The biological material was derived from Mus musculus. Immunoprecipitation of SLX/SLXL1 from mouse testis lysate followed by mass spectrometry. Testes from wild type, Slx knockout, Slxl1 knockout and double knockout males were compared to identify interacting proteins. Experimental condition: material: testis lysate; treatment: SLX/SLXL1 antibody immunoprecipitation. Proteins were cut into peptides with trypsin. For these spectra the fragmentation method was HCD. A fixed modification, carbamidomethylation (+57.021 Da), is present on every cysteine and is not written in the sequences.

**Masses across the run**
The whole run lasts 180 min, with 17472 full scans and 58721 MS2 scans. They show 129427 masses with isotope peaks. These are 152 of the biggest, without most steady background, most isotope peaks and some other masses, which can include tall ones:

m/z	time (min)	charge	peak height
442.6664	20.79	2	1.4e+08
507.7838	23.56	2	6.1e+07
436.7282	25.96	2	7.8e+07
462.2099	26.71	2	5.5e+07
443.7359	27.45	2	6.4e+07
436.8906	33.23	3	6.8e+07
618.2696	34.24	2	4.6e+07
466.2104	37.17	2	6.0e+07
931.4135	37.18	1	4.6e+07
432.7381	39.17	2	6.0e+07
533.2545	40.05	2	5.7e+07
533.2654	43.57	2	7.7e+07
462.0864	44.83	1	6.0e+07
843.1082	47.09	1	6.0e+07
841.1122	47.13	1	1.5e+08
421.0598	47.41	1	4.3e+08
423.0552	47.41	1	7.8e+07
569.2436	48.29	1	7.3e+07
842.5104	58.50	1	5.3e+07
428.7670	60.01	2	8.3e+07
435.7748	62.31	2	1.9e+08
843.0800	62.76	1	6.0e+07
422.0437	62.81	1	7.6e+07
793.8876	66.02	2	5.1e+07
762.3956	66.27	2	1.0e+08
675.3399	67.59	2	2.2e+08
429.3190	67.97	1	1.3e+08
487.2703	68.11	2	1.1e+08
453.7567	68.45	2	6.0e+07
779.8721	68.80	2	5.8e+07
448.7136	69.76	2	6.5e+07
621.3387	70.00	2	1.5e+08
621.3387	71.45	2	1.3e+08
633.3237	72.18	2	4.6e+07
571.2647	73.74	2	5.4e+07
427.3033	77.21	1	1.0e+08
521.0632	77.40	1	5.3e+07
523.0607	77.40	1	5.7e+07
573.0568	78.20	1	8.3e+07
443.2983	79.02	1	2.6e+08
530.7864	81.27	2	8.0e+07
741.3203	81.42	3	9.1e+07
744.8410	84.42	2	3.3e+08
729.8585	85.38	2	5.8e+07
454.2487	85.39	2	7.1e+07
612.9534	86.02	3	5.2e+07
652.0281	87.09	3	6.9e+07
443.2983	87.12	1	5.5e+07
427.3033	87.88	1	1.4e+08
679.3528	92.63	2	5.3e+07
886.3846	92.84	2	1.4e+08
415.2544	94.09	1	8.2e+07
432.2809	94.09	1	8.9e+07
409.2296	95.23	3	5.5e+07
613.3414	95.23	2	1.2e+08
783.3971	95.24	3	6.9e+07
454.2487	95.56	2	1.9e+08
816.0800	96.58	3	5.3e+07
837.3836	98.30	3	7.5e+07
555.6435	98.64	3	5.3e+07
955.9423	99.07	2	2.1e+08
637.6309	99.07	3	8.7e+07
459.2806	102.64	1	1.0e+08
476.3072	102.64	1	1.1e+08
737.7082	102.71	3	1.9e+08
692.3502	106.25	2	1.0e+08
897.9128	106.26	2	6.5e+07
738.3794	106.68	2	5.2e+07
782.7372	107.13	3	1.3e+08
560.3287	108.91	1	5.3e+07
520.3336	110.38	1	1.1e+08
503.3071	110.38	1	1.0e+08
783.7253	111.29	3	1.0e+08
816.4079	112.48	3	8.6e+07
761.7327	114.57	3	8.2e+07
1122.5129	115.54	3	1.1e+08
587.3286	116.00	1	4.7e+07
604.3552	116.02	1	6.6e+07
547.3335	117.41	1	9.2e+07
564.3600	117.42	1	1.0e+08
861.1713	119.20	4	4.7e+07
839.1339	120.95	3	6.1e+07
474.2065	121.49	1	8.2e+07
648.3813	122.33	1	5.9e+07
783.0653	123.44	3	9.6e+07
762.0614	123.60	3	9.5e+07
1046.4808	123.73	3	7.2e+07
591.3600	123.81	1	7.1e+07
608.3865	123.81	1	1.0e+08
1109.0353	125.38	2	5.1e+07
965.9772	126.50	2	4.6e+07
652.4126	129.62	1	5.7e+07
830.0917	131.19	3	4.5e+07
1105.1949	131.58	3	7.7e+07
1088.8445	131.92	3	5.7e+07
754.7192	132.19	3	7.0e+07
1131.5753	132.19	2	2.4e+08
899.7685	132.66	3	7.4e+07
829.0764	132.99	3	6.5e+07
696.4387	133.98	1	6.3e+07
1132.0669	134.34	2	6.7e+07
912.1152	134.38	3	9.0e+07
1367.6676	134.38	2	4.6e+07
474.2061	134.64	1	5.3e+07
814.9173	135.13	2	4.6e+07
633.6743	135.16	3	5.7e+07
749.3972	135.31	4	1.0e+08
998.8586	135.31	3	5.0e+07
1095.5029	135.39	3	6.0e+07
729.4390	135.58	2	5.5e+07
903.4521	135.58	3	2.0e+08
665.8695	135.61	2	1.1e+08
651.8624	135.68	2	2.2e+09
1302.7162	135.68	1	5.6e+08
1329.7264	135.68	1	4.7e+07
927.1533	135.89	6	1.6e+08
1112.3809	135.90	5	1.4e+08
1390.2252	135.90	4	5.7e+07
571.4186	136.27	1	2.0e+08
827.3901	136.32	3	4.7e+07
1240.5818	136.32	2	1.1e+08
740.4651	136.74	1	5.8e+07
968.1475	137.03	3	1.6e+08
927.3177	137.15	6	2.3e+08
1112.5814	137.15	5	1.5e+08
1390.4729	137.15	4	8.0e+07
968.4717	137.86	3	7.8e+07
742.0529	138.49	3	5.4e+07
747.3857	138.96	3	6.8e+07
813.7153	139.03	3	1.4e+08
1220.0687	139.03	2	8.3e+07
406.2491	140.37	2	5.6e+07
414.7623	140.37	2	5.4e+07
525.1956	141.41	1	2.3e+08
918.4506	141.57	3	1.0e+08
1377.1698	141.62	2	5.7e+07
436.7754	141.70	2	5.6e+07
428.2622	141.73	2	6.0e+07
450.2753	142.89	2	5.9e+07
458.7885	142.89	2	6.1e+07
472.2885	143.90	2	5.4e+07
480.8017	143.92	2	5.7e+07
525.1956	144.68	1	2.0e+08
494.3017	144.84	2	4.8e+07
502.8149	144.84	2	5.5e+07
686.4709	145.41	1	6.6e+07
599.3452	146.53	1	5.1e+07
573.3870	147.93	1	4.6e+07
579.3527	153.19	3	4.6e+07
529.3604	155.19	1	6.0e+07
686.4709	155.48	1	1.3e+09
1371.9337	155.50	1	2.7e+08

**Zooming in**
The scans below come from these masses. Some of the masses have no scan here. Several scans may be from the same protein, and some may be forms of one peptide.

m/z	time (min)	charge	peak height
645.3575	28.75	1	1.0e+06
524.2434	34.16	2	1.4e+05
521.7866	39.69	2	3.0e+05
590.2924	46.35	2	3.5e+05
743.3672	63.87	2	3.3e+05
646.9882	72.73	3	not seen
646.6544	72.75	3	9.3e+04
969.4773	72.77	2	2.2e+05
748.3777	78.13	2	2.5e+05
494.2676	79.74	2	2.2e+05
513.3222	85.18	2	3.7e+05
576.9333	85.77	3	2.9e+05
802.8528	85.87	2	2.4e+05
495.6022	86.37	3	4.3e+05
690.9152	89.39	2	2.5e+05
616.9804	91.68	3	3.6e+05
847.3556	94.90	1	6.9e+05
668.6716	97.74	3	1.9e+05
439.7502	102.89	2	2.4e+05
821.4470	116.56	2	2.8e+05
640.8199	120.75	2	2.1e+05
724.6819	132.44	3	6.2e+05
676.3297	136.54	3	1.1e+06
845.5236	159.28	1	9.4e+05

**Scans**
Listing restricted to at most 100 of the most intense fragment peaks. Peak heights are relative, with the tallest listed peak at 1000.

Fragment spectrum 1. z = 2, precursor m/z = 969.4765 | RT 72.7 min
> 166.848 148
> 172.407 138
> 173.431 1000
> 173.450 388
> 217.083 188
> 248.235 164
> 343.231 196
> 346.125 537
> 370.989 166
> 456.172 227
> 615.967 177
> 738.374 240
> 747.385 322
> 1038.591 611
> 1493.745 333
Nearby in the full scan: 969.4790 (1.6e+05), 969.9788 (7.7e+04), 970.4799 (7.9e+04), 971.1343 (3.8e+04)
Candidate peptides:
#1 SEEVPNEDPTAQAQVPVK - highly likely
Source protein: ATP-dependent RNA helicase TDRD9 (Tdrd9, Q14BI7)
Labelled peaks: 217.083 (b2) | 343.231 (y3) | 346.125 (b3) | 456.172 (int. PNED) | 738.374 (y14-H2O²⁺) | 747.385 (y14²⁺) | 1038.591 (y10) | 1493.745 (y14)

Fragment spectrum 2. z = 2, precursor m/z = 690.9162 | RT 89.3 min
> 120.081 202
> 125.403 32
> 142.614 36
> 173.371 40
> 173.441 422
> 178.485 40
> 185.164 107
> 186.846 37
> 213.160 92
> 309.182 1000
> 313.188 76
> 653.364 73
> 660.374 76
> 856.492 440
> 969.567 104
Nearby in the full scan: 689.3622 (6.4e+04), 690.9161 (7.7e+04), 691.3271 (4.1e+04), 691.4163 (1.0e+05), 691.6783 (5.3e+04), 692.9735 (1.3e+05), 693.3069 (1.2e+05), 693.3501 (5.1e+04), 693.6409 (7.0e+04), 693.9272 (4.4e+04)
Candidate peptides:
#1 VLAQLPVSQQLGK - highly likely
Source protein: ATP-dependent RNA helicase TDRD9 (Tdrd9, Q14BI7)
Labelled peaks: 185.164 (a2) | 213.160 (b2) | 313.188 (int. LAQ) | 653.364 (int. PVSQQL) | 660.374 (y6) | 856.492 (y8) | 969.567 (y9)

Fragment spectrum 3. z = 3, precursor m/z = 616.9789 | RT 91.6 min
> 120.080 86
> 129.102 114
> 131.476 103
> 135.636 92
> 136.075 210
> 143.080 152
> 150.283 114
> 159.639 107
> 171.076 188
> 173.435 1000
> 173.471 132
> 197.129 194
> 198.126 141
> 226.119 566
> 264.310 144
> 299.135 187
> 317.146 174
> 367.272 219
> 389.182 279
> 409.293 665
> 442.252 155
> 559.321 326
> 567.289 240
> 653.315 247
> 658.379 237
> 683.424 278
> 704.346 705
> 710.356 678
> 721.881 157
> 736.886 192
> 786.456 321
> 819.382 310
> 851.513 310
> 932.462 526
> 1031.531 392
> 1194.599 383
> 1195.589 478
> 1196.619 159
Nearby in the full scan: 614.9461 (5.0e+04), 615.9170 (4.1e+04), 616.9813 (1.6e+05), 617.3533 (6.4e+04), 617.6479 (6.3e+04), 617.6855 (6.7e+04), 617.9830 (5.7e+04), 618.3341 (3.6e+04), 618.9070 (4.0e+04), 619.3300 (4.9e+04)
Candidate peptides:
#1 STQLPQYVLDHYTQR - almost certain
Source protein: ATP-dependent RNA helicase TDRD9 (Tdrd9, Q14BI7)
Labelled peaks: 136.075 (immonium Y) | 171.076 (b2-H2O) | 299.135 (b3-H2O) | 317.146 (b3) | 389.182 (int. PQY) | 567.289 (y4) | 653.315 (y10-NH3²⁺) | 704.346 (y5) | 710.356 (y11²⁺) | 819.382 (y6) | 932.462 (y7) | 1031.531 (y8) | 1194.599 (y9)

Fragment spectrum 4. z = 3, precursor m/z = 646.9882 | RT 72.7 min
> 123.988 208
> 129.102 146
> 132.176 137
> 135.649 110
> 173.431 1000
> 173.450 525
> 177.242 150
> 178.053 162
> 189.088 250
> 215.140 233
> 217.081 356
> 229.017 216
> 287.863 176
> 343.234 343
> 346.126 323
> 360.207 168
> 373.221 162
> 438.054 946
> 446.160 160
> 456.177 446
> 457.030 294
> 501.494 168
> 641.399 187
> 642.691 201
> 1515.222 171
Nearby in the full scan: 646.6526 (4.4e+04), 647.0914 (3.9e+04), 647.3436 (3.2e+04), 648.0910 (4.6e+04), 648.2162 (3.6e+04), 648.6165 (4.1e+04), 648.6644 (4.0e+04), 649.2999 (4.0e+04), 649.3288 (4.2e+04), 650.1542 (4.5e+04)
Candidate peptides:
#1 SEEVPNEDPTAQAQVPVK picked at isotope +1 - about even
Source protein: ATP-dependent RNA helicase TDRD9 (Tdrd9, Q14BI7), if the peptide is right
Labelled peaks: 129.102 (y1-H2O) | 189.088 (a2) | 217.081 (b2) | 343.234 (y3) | 346.126 (b3) | 641.399 (y6)

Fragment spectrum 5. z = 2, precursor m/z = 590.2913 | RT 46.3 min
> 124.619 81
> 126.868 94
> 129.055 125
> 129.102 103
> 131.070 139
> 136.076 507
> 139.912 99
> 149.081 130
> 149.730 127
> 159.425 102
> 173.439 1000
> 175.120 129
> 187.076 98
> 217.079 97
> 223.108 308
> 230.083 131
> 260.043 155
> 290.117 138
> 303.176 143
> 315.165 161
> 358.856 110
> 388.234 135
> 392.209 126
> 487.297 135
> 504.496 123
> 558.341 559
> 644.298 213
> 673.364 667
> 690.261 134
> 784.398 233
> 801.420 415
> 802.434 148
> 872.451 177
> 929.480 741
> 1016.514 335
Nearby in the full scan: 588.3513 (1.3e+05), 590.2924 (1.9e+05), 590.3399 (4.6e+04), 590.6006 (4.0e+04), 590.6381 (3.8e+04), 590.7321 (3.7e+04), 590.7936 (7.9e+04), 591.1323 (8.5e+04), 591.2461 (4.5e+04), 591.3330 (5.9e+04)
Candidate peptides:
#1 YSGAQDAVNVR - almost certain
Source protein: ATP-dependent RNA helicase TDRD9 (Tdrd9, Q14BI7)
Labelled peaks: 136.076 (immonium Y) | 175.120 (y1) | 223.108 (a2) | 290.117 (b3-H2O) | 388.234 (y3) | 392.209 (y7-H2O²⁺) | 487.297 (y4) | 558.341 (y5) | 673.364 (y6) | 784.398 (y7-NH3) | 801.420 (y7) | 872.451 (y8) | 929.480 (y9) | 1016.514 (y10)

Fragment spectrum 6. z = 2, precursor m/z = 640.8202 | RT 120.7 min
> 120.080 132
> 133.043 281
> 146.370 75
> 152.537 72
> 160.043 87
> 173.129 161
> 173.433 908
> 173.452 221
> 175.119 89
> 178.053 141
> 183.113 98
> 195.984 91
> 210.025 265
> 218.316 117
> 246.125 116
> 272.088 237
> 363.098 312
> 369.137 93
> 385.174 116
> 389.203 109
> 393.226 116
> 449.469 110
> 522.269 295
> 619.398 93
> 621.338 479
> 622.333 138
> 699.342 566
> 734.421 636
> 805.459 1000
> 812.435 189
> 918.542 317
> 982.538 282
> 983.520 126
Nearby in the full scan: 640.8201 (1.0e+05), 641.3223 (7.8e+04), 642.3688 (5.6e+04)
Candidate peptides:
#1 SDCLALVEAFR - almost certain
Source protein: ATP-dependent RNA helicase TDRD9 (Tdrd9, Q14BI7)
Labelled peaks: 120.080 (immonium F) | 133.043 (immonium C(cam)) | 175.119 (y1) | 363.098 (b3) | 393.226 (y3) | 522.269 (y4) | 621.338 (y5) | 734.421 (y6) | 805.459 (y7) | 918.542 (y8)

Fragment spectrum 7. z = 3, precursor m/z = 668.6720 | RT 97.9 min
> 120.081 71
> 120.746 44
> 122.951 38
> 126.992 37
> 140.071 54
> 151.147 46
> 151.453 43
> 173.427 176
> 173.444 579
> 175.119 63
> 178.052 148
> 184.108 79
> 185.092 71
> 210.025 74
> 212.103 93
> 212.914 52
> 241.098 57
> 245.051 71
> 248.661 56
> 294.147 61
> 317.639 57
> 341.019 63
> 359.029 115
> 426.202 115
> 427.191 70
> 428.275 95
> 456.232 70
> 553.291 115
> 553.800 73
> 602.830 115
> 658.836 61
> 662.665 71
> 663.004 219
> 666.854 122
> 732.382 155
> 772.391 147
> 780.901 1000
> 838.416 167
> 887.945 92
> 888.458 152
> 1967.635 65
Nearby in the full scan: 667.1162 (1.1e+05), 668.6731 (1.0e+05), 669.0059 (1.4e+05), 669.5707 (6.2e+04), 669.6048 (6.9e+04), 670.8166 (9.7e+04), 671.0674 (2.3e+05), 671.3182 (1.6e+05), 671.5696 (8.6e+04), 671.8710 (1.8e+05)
Candidate peptides:
#1 QTVDPMQVSFNTLDRPR - almost certain
Source protein: ATP-dependent RNA helicase TDRD9 (Tdrd9, Q14BI7)
Labelled peaks: 120.081 (immonium F) | 175.119 (y1) | 212.103 (b2-H2O) | 426.202 (b4-H2O) | 428.275 (y3) | 553.291 (y9²⁺) | 602.830 (y10²⁺) | 662.665 (precursor-H2O³⁺) | 663.004 (precursor-NH3³⁺) | 666.854 (y11²⁺) | 732.382 (y12²⁺) | 772.391 (y13-NH3²⁺) | 780.901 (y13²⁺) | 838.416 (y14²⁺) | 887.945 (y15²⁺)

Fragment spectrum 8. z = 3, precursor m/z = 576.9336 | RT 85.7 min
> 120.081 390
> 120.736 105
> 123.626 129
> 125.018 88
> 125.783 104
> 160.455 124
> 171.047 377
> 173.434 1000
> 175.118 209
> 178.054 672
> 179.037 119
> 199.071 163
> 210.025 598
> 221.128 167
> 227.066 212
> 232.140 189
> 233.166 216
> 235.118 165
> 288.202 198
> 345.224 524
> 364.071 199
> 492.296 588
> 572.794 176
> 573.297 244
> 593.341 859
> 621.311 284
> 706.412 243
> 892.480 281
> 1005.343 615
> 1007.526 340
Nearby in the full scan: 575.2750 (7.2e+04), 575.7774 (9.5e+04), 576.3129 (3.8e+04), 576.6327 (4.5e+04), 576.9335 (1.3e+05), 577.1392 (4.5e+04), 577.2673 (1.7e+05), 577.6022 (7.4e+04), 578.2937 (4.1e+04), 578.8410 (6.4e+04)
Candidate peptides:
#1 EDENPHDGELTFLGR - almost certain
Source protein: ATP-dependent RNA helicase TDRD9 (Tdrd9, Q14BI7)
Labelled peaks: 120.081 (immonium F) | 175.118 (y1) | 227.066 (b2-H2O) | 232.140 (y2) | 235.118 (int. PH) | 345.224 (y3) | 492.296 (y4) | 572.794 (y10²⁺) | 573.297 (y10²⁺ isotope) | 593.341 (y5) | 621.311 (y11²⁺) | 706.412 (y6) | 892.480 (y8) | 1005.343 (b9-H2O) | 1007.526 (y9)

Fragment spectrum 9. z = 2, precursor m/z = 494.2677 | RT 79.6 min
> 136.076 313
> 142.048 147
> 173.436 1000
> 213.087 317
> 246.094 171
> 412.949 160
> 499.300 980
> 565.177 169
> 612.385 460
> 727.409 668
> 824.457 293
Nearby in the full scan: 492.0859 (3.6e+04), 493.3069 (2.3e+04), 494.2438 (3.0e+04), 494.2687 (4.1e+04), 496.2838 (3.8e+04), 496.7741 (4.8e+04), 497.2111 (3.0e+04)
Candidate peptides:
#1 YPDLPINR - almost certain
Source protein: ATP-dependent RNA helicase TDRD9 (Tdrd9, Q14BI7)
Labelled peaks: 136.076 (immonium Y) | 213.087 (int. PD) | 499.300 (y4) | 612.385 (y5) | 727.409 (y6) | 824.457 (y7)

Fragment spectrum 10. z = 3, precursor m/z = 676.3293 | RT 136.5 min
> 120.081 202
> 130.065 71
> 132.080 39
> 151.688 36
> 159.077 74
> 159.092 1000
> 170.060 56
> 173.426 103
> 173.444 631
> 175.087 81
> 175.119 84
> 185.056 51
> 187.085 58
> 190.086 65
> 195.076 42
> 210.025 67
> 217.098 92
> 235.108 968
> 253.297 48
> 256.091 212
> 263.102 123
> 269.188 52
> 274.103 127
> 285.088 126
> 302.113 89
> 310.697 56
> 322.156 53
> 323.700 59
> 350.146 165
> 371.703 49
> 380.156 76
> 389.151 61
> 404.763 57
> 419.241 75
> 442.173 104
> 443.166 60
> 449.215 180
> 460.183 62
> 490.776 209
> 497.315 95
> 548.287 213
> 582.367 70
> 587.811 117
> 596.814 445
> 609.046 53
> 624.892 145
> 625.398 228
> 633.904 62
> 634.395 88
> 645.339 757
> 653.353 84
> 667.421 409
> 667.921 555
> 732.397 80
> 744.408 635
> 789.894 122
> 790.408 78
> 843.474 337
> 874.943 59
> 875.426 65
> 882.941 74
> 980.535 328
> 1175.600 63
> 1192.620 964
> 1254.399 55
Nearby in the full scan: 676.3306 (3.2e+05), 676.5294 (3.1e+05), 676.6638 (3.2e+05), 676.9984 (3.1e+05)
Candidate peptides:
#1 DFWDSAIPDHVVPEMLR - almost certain
Source protein: ATP-dependent RNA helicase TDRD9 (Tdrd9, Q14BI7)
Labelled peaks: 120.081 (immonium F) | 159.077 (int. SA) | 159.092 (immonium W) | 175.119 (y1) | 235.108 (a2) | 256.091 (int. DSA-H2O) | 263.102 (b2) | 274.103 (int. DSA) | 302.113 (int. WD) | 350.146 (int. PDH) | 419.241 (y3) | 449.215 (int. PDHV) | 460.183 (int. WDSA) | 490.776 (y8²⁺) | 548.287 (y4) | 587.811 (y10-H2O²⁺) | 596.814 (y10²⁺) | 645.339 (y5) | 653.353 (y11²⁺) | 732.397 (y13²⁺) | 744.408 (y6) | 789.894 (y14²⁺) | 843.474 (y7) | 882.941 (y15²⁺) | 980.535 (y8) | 1175.600 (y10-NH3) | 1192.620 (y10)

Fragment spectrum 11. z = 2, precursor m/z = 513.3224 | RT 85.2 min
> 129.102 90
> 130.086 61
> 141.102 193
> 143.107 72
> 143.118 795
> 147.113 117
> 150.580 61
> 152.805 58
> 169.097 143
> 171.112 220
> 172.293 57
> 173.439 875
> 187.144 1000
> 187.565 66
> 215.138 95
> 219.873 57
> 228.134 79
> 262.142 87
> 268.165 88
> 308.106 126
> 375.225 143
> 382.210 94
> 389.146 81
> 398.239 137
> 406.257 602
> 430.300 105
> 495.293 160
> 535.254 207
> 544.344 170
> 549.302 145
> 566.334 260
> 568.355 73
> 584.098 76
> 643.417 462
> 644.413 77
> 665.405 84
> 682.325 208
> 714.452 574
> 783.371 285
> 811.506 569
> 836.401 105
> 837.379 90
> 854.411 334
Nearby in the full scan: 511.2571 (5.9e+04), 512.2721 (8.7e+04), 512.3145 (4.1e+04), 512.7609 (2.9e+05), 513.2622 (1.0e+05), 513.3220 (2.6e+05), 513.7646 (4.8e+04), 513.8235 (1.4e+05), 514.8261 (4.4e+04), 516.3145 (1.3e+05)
Candidate peptides:
#1 TLPAVNLAVK - almost certain
Source protein: ATP-dependent RNA helicase TDRD9 (Tdrd9, Q14BI7)
Labelled peaks: 129.102 (y1-H2O) | 130.086 (y1-NH3) | 141.102 (int. PA-CO) | 147.113 (y1) | 169.097 (int. PA) | 187.144 (a2) | 215.138 (b2) | 228.134 (int. NL) | 268.165 (int. PAV) | 382.210 (int. PAVN) | 398.239 (int. AVNL) | 406.257 (y8²⁺) | 430.300 (y4) | 495.293 (int. PAVNL) | 544.344 (y5) | 566.334 (int. PAVNLA) | 643.417 (y6) | 714.452 (y7) | 811.506 (y8)
Apparently also in the isolation window: GLATFCLDK (2+, m/z 512.76): 171.112 (b2) | 262.142 (y2) | 375.225 (y3) | 535.254 (y4) | 682.325 (y5) | 783.371 (y6) | 854.411 (y7)

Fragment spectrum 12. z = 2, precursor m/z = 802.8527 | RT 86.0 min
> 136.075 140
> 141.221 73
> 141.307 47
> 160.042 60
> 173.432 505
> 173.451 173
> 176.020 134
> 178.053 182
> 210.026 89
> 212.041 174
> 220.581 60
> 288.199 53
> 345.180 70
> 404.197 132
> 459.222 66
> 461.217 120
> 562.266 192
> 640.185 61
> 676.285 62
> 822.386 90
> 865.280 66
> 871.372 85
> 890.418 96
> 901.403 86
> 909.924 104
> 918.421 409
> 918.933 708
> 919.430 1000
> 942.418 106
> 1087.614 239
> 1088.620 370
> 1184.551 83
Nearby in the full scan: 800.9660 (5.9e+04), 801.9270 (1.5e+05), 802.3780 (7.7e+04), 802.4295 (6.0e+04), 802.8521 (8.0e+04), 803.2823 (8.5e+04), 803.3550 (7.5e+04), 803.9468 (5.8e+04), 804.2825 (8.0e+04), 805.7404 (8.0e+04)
Candidate peptides:
#1 EGYAELAEESYESK - about even
Source protein: ATP-dependent RNA helicase TDRD9 (Tdrd9, Q14BI7), if the peptide is right
Labelled peaks: 136.075 (immonium Y) | 345.180 (y3-H2O) | 871.372 (y7) | 942.418 (y8) | 1184.551 (y10)

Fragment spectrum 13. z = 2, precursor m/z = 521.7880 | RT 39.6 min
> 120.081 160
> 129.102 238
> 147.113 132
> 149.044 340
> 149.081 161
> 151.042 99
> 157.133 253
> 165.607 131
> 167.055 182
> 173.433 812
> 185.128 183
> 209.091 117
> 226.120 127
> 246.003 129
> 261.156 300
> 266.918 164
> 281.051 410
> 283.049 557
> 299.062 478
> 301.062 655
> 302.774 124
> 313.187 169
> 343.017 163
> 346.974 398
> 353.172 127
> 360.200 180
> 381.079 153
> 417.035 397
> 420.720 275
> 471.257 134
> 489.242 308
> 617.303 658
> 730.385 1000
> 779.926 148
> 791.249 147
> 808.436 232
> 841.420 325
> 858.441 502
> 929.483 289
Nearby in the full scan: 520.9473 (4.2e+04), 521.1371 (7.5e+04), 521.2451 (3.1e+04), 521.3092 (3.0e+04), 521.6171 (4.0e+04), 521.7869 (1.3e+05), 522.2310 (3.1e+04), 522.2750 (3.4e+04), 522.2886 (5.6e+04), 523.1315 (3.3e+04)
Candidate peptides:
#1 IAQLQENAR - almost certain
Source protein: ATP-dependent RNA helicase TDRD9 (Tdrd9, Q14BI7)
Labelled peaks: 157.133 (a2) | 185.128 (b2) | 313.187 (b3) | 360.200 (y3) | 420.720 (y7-H2O²⁺) | 489.242 (y4) | 617.303 (y5) | 730.385 (y6) | 841.420 (y7-NH3) | 858.441 (y7) | 929.483 (y8)

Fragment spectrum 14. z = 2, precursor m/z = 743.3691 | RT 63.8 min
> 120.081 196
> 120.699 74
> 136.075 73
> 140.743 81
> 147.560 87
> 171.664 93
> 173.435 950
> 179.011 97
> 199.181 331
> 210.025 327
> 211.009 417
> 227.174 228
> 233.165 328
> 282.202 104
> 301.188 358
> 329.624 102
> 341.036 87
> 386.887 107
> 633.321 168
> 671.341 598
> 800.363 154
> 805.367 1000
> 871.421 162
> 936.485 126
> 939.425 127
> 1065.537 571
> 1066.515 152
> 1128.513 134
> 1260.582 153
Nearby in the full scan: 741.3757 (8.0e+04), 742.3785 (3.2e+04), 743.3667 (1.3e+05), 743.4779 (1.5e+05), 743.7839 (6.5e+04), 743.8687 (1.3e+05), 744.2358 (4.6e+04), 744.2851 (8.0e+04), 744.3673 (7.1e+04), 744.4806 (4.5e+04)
Candidate peptides:
#1 LIMEQAEPEGSPGK - highly likely
Source protein: ATP-dependent RNA helicase TDRD9 (Tdrd9, Q14BI7)
Labelled peaks: 199.181 (a2) | 227.174 (b2) | 301.188 (y3) | 671.341 (y7) | 800.363 (y8) | 871.421 (y9) | 1128.513 (y11)

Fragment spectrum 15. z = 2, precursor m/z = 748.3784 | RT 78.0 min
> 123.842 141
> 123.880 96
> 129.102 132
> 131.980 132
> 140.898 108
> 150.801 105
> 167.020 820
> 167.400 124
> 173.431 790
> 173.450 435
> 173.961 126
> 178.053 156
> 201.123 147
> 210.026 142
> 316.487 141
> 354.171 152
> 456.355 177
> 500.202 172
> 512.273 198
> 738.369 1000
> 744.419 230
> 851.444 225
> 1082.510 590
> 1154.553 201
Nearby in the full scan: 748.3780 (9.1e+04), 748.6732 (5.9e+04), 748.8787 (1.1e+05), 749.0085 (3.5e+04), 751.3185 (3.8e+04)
Candidate peptides:
#1 LSNVACIPETTYK - highly likely
Source protein: ATP-dependent RNA helicase TDRD9 (Tdrd9, Q14BI7)
Labelled peaks: 129.102 (y1-H2O) | 201.123 (b2) | 512.273 (y4) | 738.369 (y6) | 851.444 (y7) | 1082.510 (y9)

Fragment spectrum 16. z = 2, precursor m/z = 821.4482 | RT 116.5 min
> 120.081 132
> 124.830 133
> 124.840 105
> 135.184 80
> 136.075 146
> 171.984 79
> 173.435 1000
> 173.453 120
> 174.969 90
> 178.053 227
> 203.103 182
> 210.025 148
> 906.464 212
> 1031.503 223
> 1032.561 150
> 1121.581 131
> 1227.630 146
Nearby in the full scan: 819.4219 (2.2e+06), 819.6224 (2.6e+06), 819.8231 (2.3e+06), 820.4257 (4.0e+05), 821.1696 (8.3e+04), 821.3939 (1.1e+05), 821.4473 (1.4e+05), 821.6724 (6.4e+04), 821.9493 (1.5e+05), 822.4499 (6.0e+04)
Candidate peptides:
#1 STSLYQLHTPVVLSP - about even
Source protein: ATP-dependent RNA helicase TDRD9 (Tdrd9, Q14BI7), if the peptide is right
Labelled peaks: 136.075 (immonium Y) | 203.103 (y2) | 1031.503 (b9) | 1227.630 (b11)

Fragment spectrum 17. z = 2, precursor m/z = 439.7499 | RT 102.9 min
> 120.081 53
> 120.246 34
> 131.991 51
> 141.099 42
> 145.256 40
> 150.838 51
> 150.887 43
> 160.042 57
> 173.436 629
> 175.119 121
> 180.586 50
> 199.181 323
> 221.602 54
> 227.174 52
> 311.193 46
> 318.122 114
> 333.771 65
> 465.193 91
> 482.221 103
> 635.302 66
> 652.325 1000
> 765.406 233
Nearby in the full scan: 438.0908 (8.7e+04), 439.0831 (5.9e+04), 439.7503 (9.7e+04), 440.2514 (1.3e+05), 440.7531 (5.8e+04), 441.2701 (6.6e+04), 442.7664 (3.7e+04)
Candidate peptides:
#1 LLGLFCR - almost certain
Source protein: ATP-dependent RNA helicase TDRD9 (Tdrd9, Q14BI7)
Labelled peaks: 120.081 (immonium F) | 175.119 (y1) | 199.181 (a2) | 227.174 (b2) | 318.122 (y2-NH3) | 465.193 (y3-NH3) | 482.221 (y3) | 635.302 (y5-NH3) | 652.325 (y5) | 765.406 (y6)

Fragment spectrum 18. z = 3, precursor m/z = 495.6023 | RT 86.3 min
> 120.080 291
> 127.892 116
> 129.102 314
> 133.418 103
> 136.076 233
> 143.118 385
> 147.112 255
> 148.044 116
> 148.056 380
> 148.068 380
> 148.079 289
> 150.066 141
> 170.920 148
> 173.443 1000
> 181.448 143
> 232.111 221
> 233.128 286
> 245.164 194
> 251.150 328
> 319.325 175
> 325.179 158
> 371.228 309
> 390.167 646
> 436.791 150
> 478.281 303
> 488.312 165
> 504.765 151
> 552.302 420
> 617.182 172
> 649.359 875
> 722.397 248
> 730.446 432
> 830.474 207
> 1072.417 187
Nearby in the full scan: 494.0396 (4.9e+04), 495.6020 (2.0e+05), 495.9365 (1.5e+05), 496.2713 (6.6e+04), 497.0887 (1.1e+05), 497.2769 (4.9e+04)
Candidate peptides:
#1 AVLHGPFNPYELK - highly likely
Source protein: ATP-dependent RNA helicase TDRD9 (Tdrd9, Q14BI7)
Labelled peaks: 120.080 (immonium F) | 129.102 (y1-H2O) | 136.076 (immonium Y) | 143.118 (a2) | 147.112 (y1) | 325.179 (y5²⁺) | 371.228 (y3-H2O) | 390.167 (int. PYE) | 478.281 (b5) | 552.302 (y4) | 649.359 (y5) | 722.397 (b7)

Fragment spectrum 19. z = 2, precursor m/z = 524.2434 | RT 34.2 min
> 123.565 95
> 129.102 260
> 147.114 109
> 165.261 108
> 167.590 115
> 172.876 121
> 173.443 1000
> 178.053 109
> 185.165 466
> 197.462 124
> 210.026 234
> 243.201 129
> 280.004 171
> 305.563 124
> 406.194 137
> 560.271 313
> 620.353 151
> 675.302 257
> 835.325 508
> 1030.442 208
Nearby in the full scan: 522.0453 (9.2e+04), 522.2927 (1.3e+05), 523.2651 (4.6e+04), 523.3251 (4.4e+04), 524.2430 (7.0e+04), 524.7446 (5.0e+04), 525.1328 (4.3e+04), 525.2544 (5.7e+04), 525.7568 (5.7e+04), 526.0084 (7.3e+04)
Candidate peptides:
#1 LVCDGPN(+0.98)GSK - highly likely
Source protein: ATP-dependent RNA helicase TDRD9 (Tdrd9, Q14BI7)
Labelled peaks: 129.102 (y1-H2O) | 147.114 (y1) | 185.165 (a2) | 406.194 (y4) | 560.271 (y6) | 675.302 (y7) | 835.325 (y8)

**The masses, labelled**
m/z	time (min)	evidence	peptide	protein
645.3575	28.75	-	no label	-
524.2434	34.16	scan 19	LVCDGPN(+0.98)GSK	Tdrd9
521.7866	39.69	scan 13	IAQLQENAR	Tdrd9
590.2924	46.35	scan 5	YSGAQDAVNVR	Tdrd9
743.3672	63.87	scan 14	LIMEQAEPEGSPGK	Tdrd9
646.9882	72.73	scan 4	SEEVPNEDPTAQAQVPVK picked at isotope +1 (uncertain)	Tdrd9, if the peptide is right
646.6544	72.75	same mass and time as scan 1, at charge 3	SEEVPNEDPTAQAQVPVK	Tdrd9
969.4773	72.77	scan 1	SEEVPNEDPTAQAQVPVK	Tdrd9
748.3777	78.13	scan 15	LSNVACIPETTYK	Tdrd9
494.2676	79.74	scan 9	YPDLPINR	Tdrd9
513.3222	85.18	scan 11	TLPAVNLAVK	Tdrd9
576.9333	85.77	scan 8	EDENPHDGELTFLGR	Tdrd9
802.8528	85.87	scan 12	EGYAELAEESYESK (uncertain)	Tdrd9, if the peptide is right
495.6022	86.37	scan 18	AVLHGPFNPYELK	Tdrd9
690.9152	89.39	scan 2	VLAQLPVSQQLGK	Tdrd9
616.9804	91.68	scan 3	STQLPQYVLDHYTQR	Tdrd9
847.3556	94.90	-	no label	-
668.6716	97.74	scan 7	QTVDPMQVSFNTLDRPR	Tdrd9
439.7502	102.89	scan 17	LLGLFCR	Tdrd9
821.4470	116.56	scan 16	STSLYQLHTPVVLSP (uncertain)	Tdrd9, if the peptide is right
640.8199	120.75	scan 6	SDCLALVEAFR	Tdrd9
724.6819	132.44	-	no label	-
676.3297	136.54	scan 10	DFWDSAIPDHVVPEMLR	Tdrd9
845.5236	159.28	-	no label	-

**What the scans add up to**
- Scans 1, 2, 3, 5, 6, 7, 8, 9, 10, 11, 13, 14, 15, 17, 18 and 19: 16 peptides of ATP-dependent RNA helicase TDRD9 (Tdrd9, Q14BI7). These scans cover residues 44-61, 118-138, 164-178, 513-529, 583-610, 660-670, 827-836, 878-894, 1066-1076, 1148-1160, 1297-1306, 1313-1321, 1324-1330 and 1355-1368 of its 1383 residues. Scans 4, 12 and 16 may belong here too.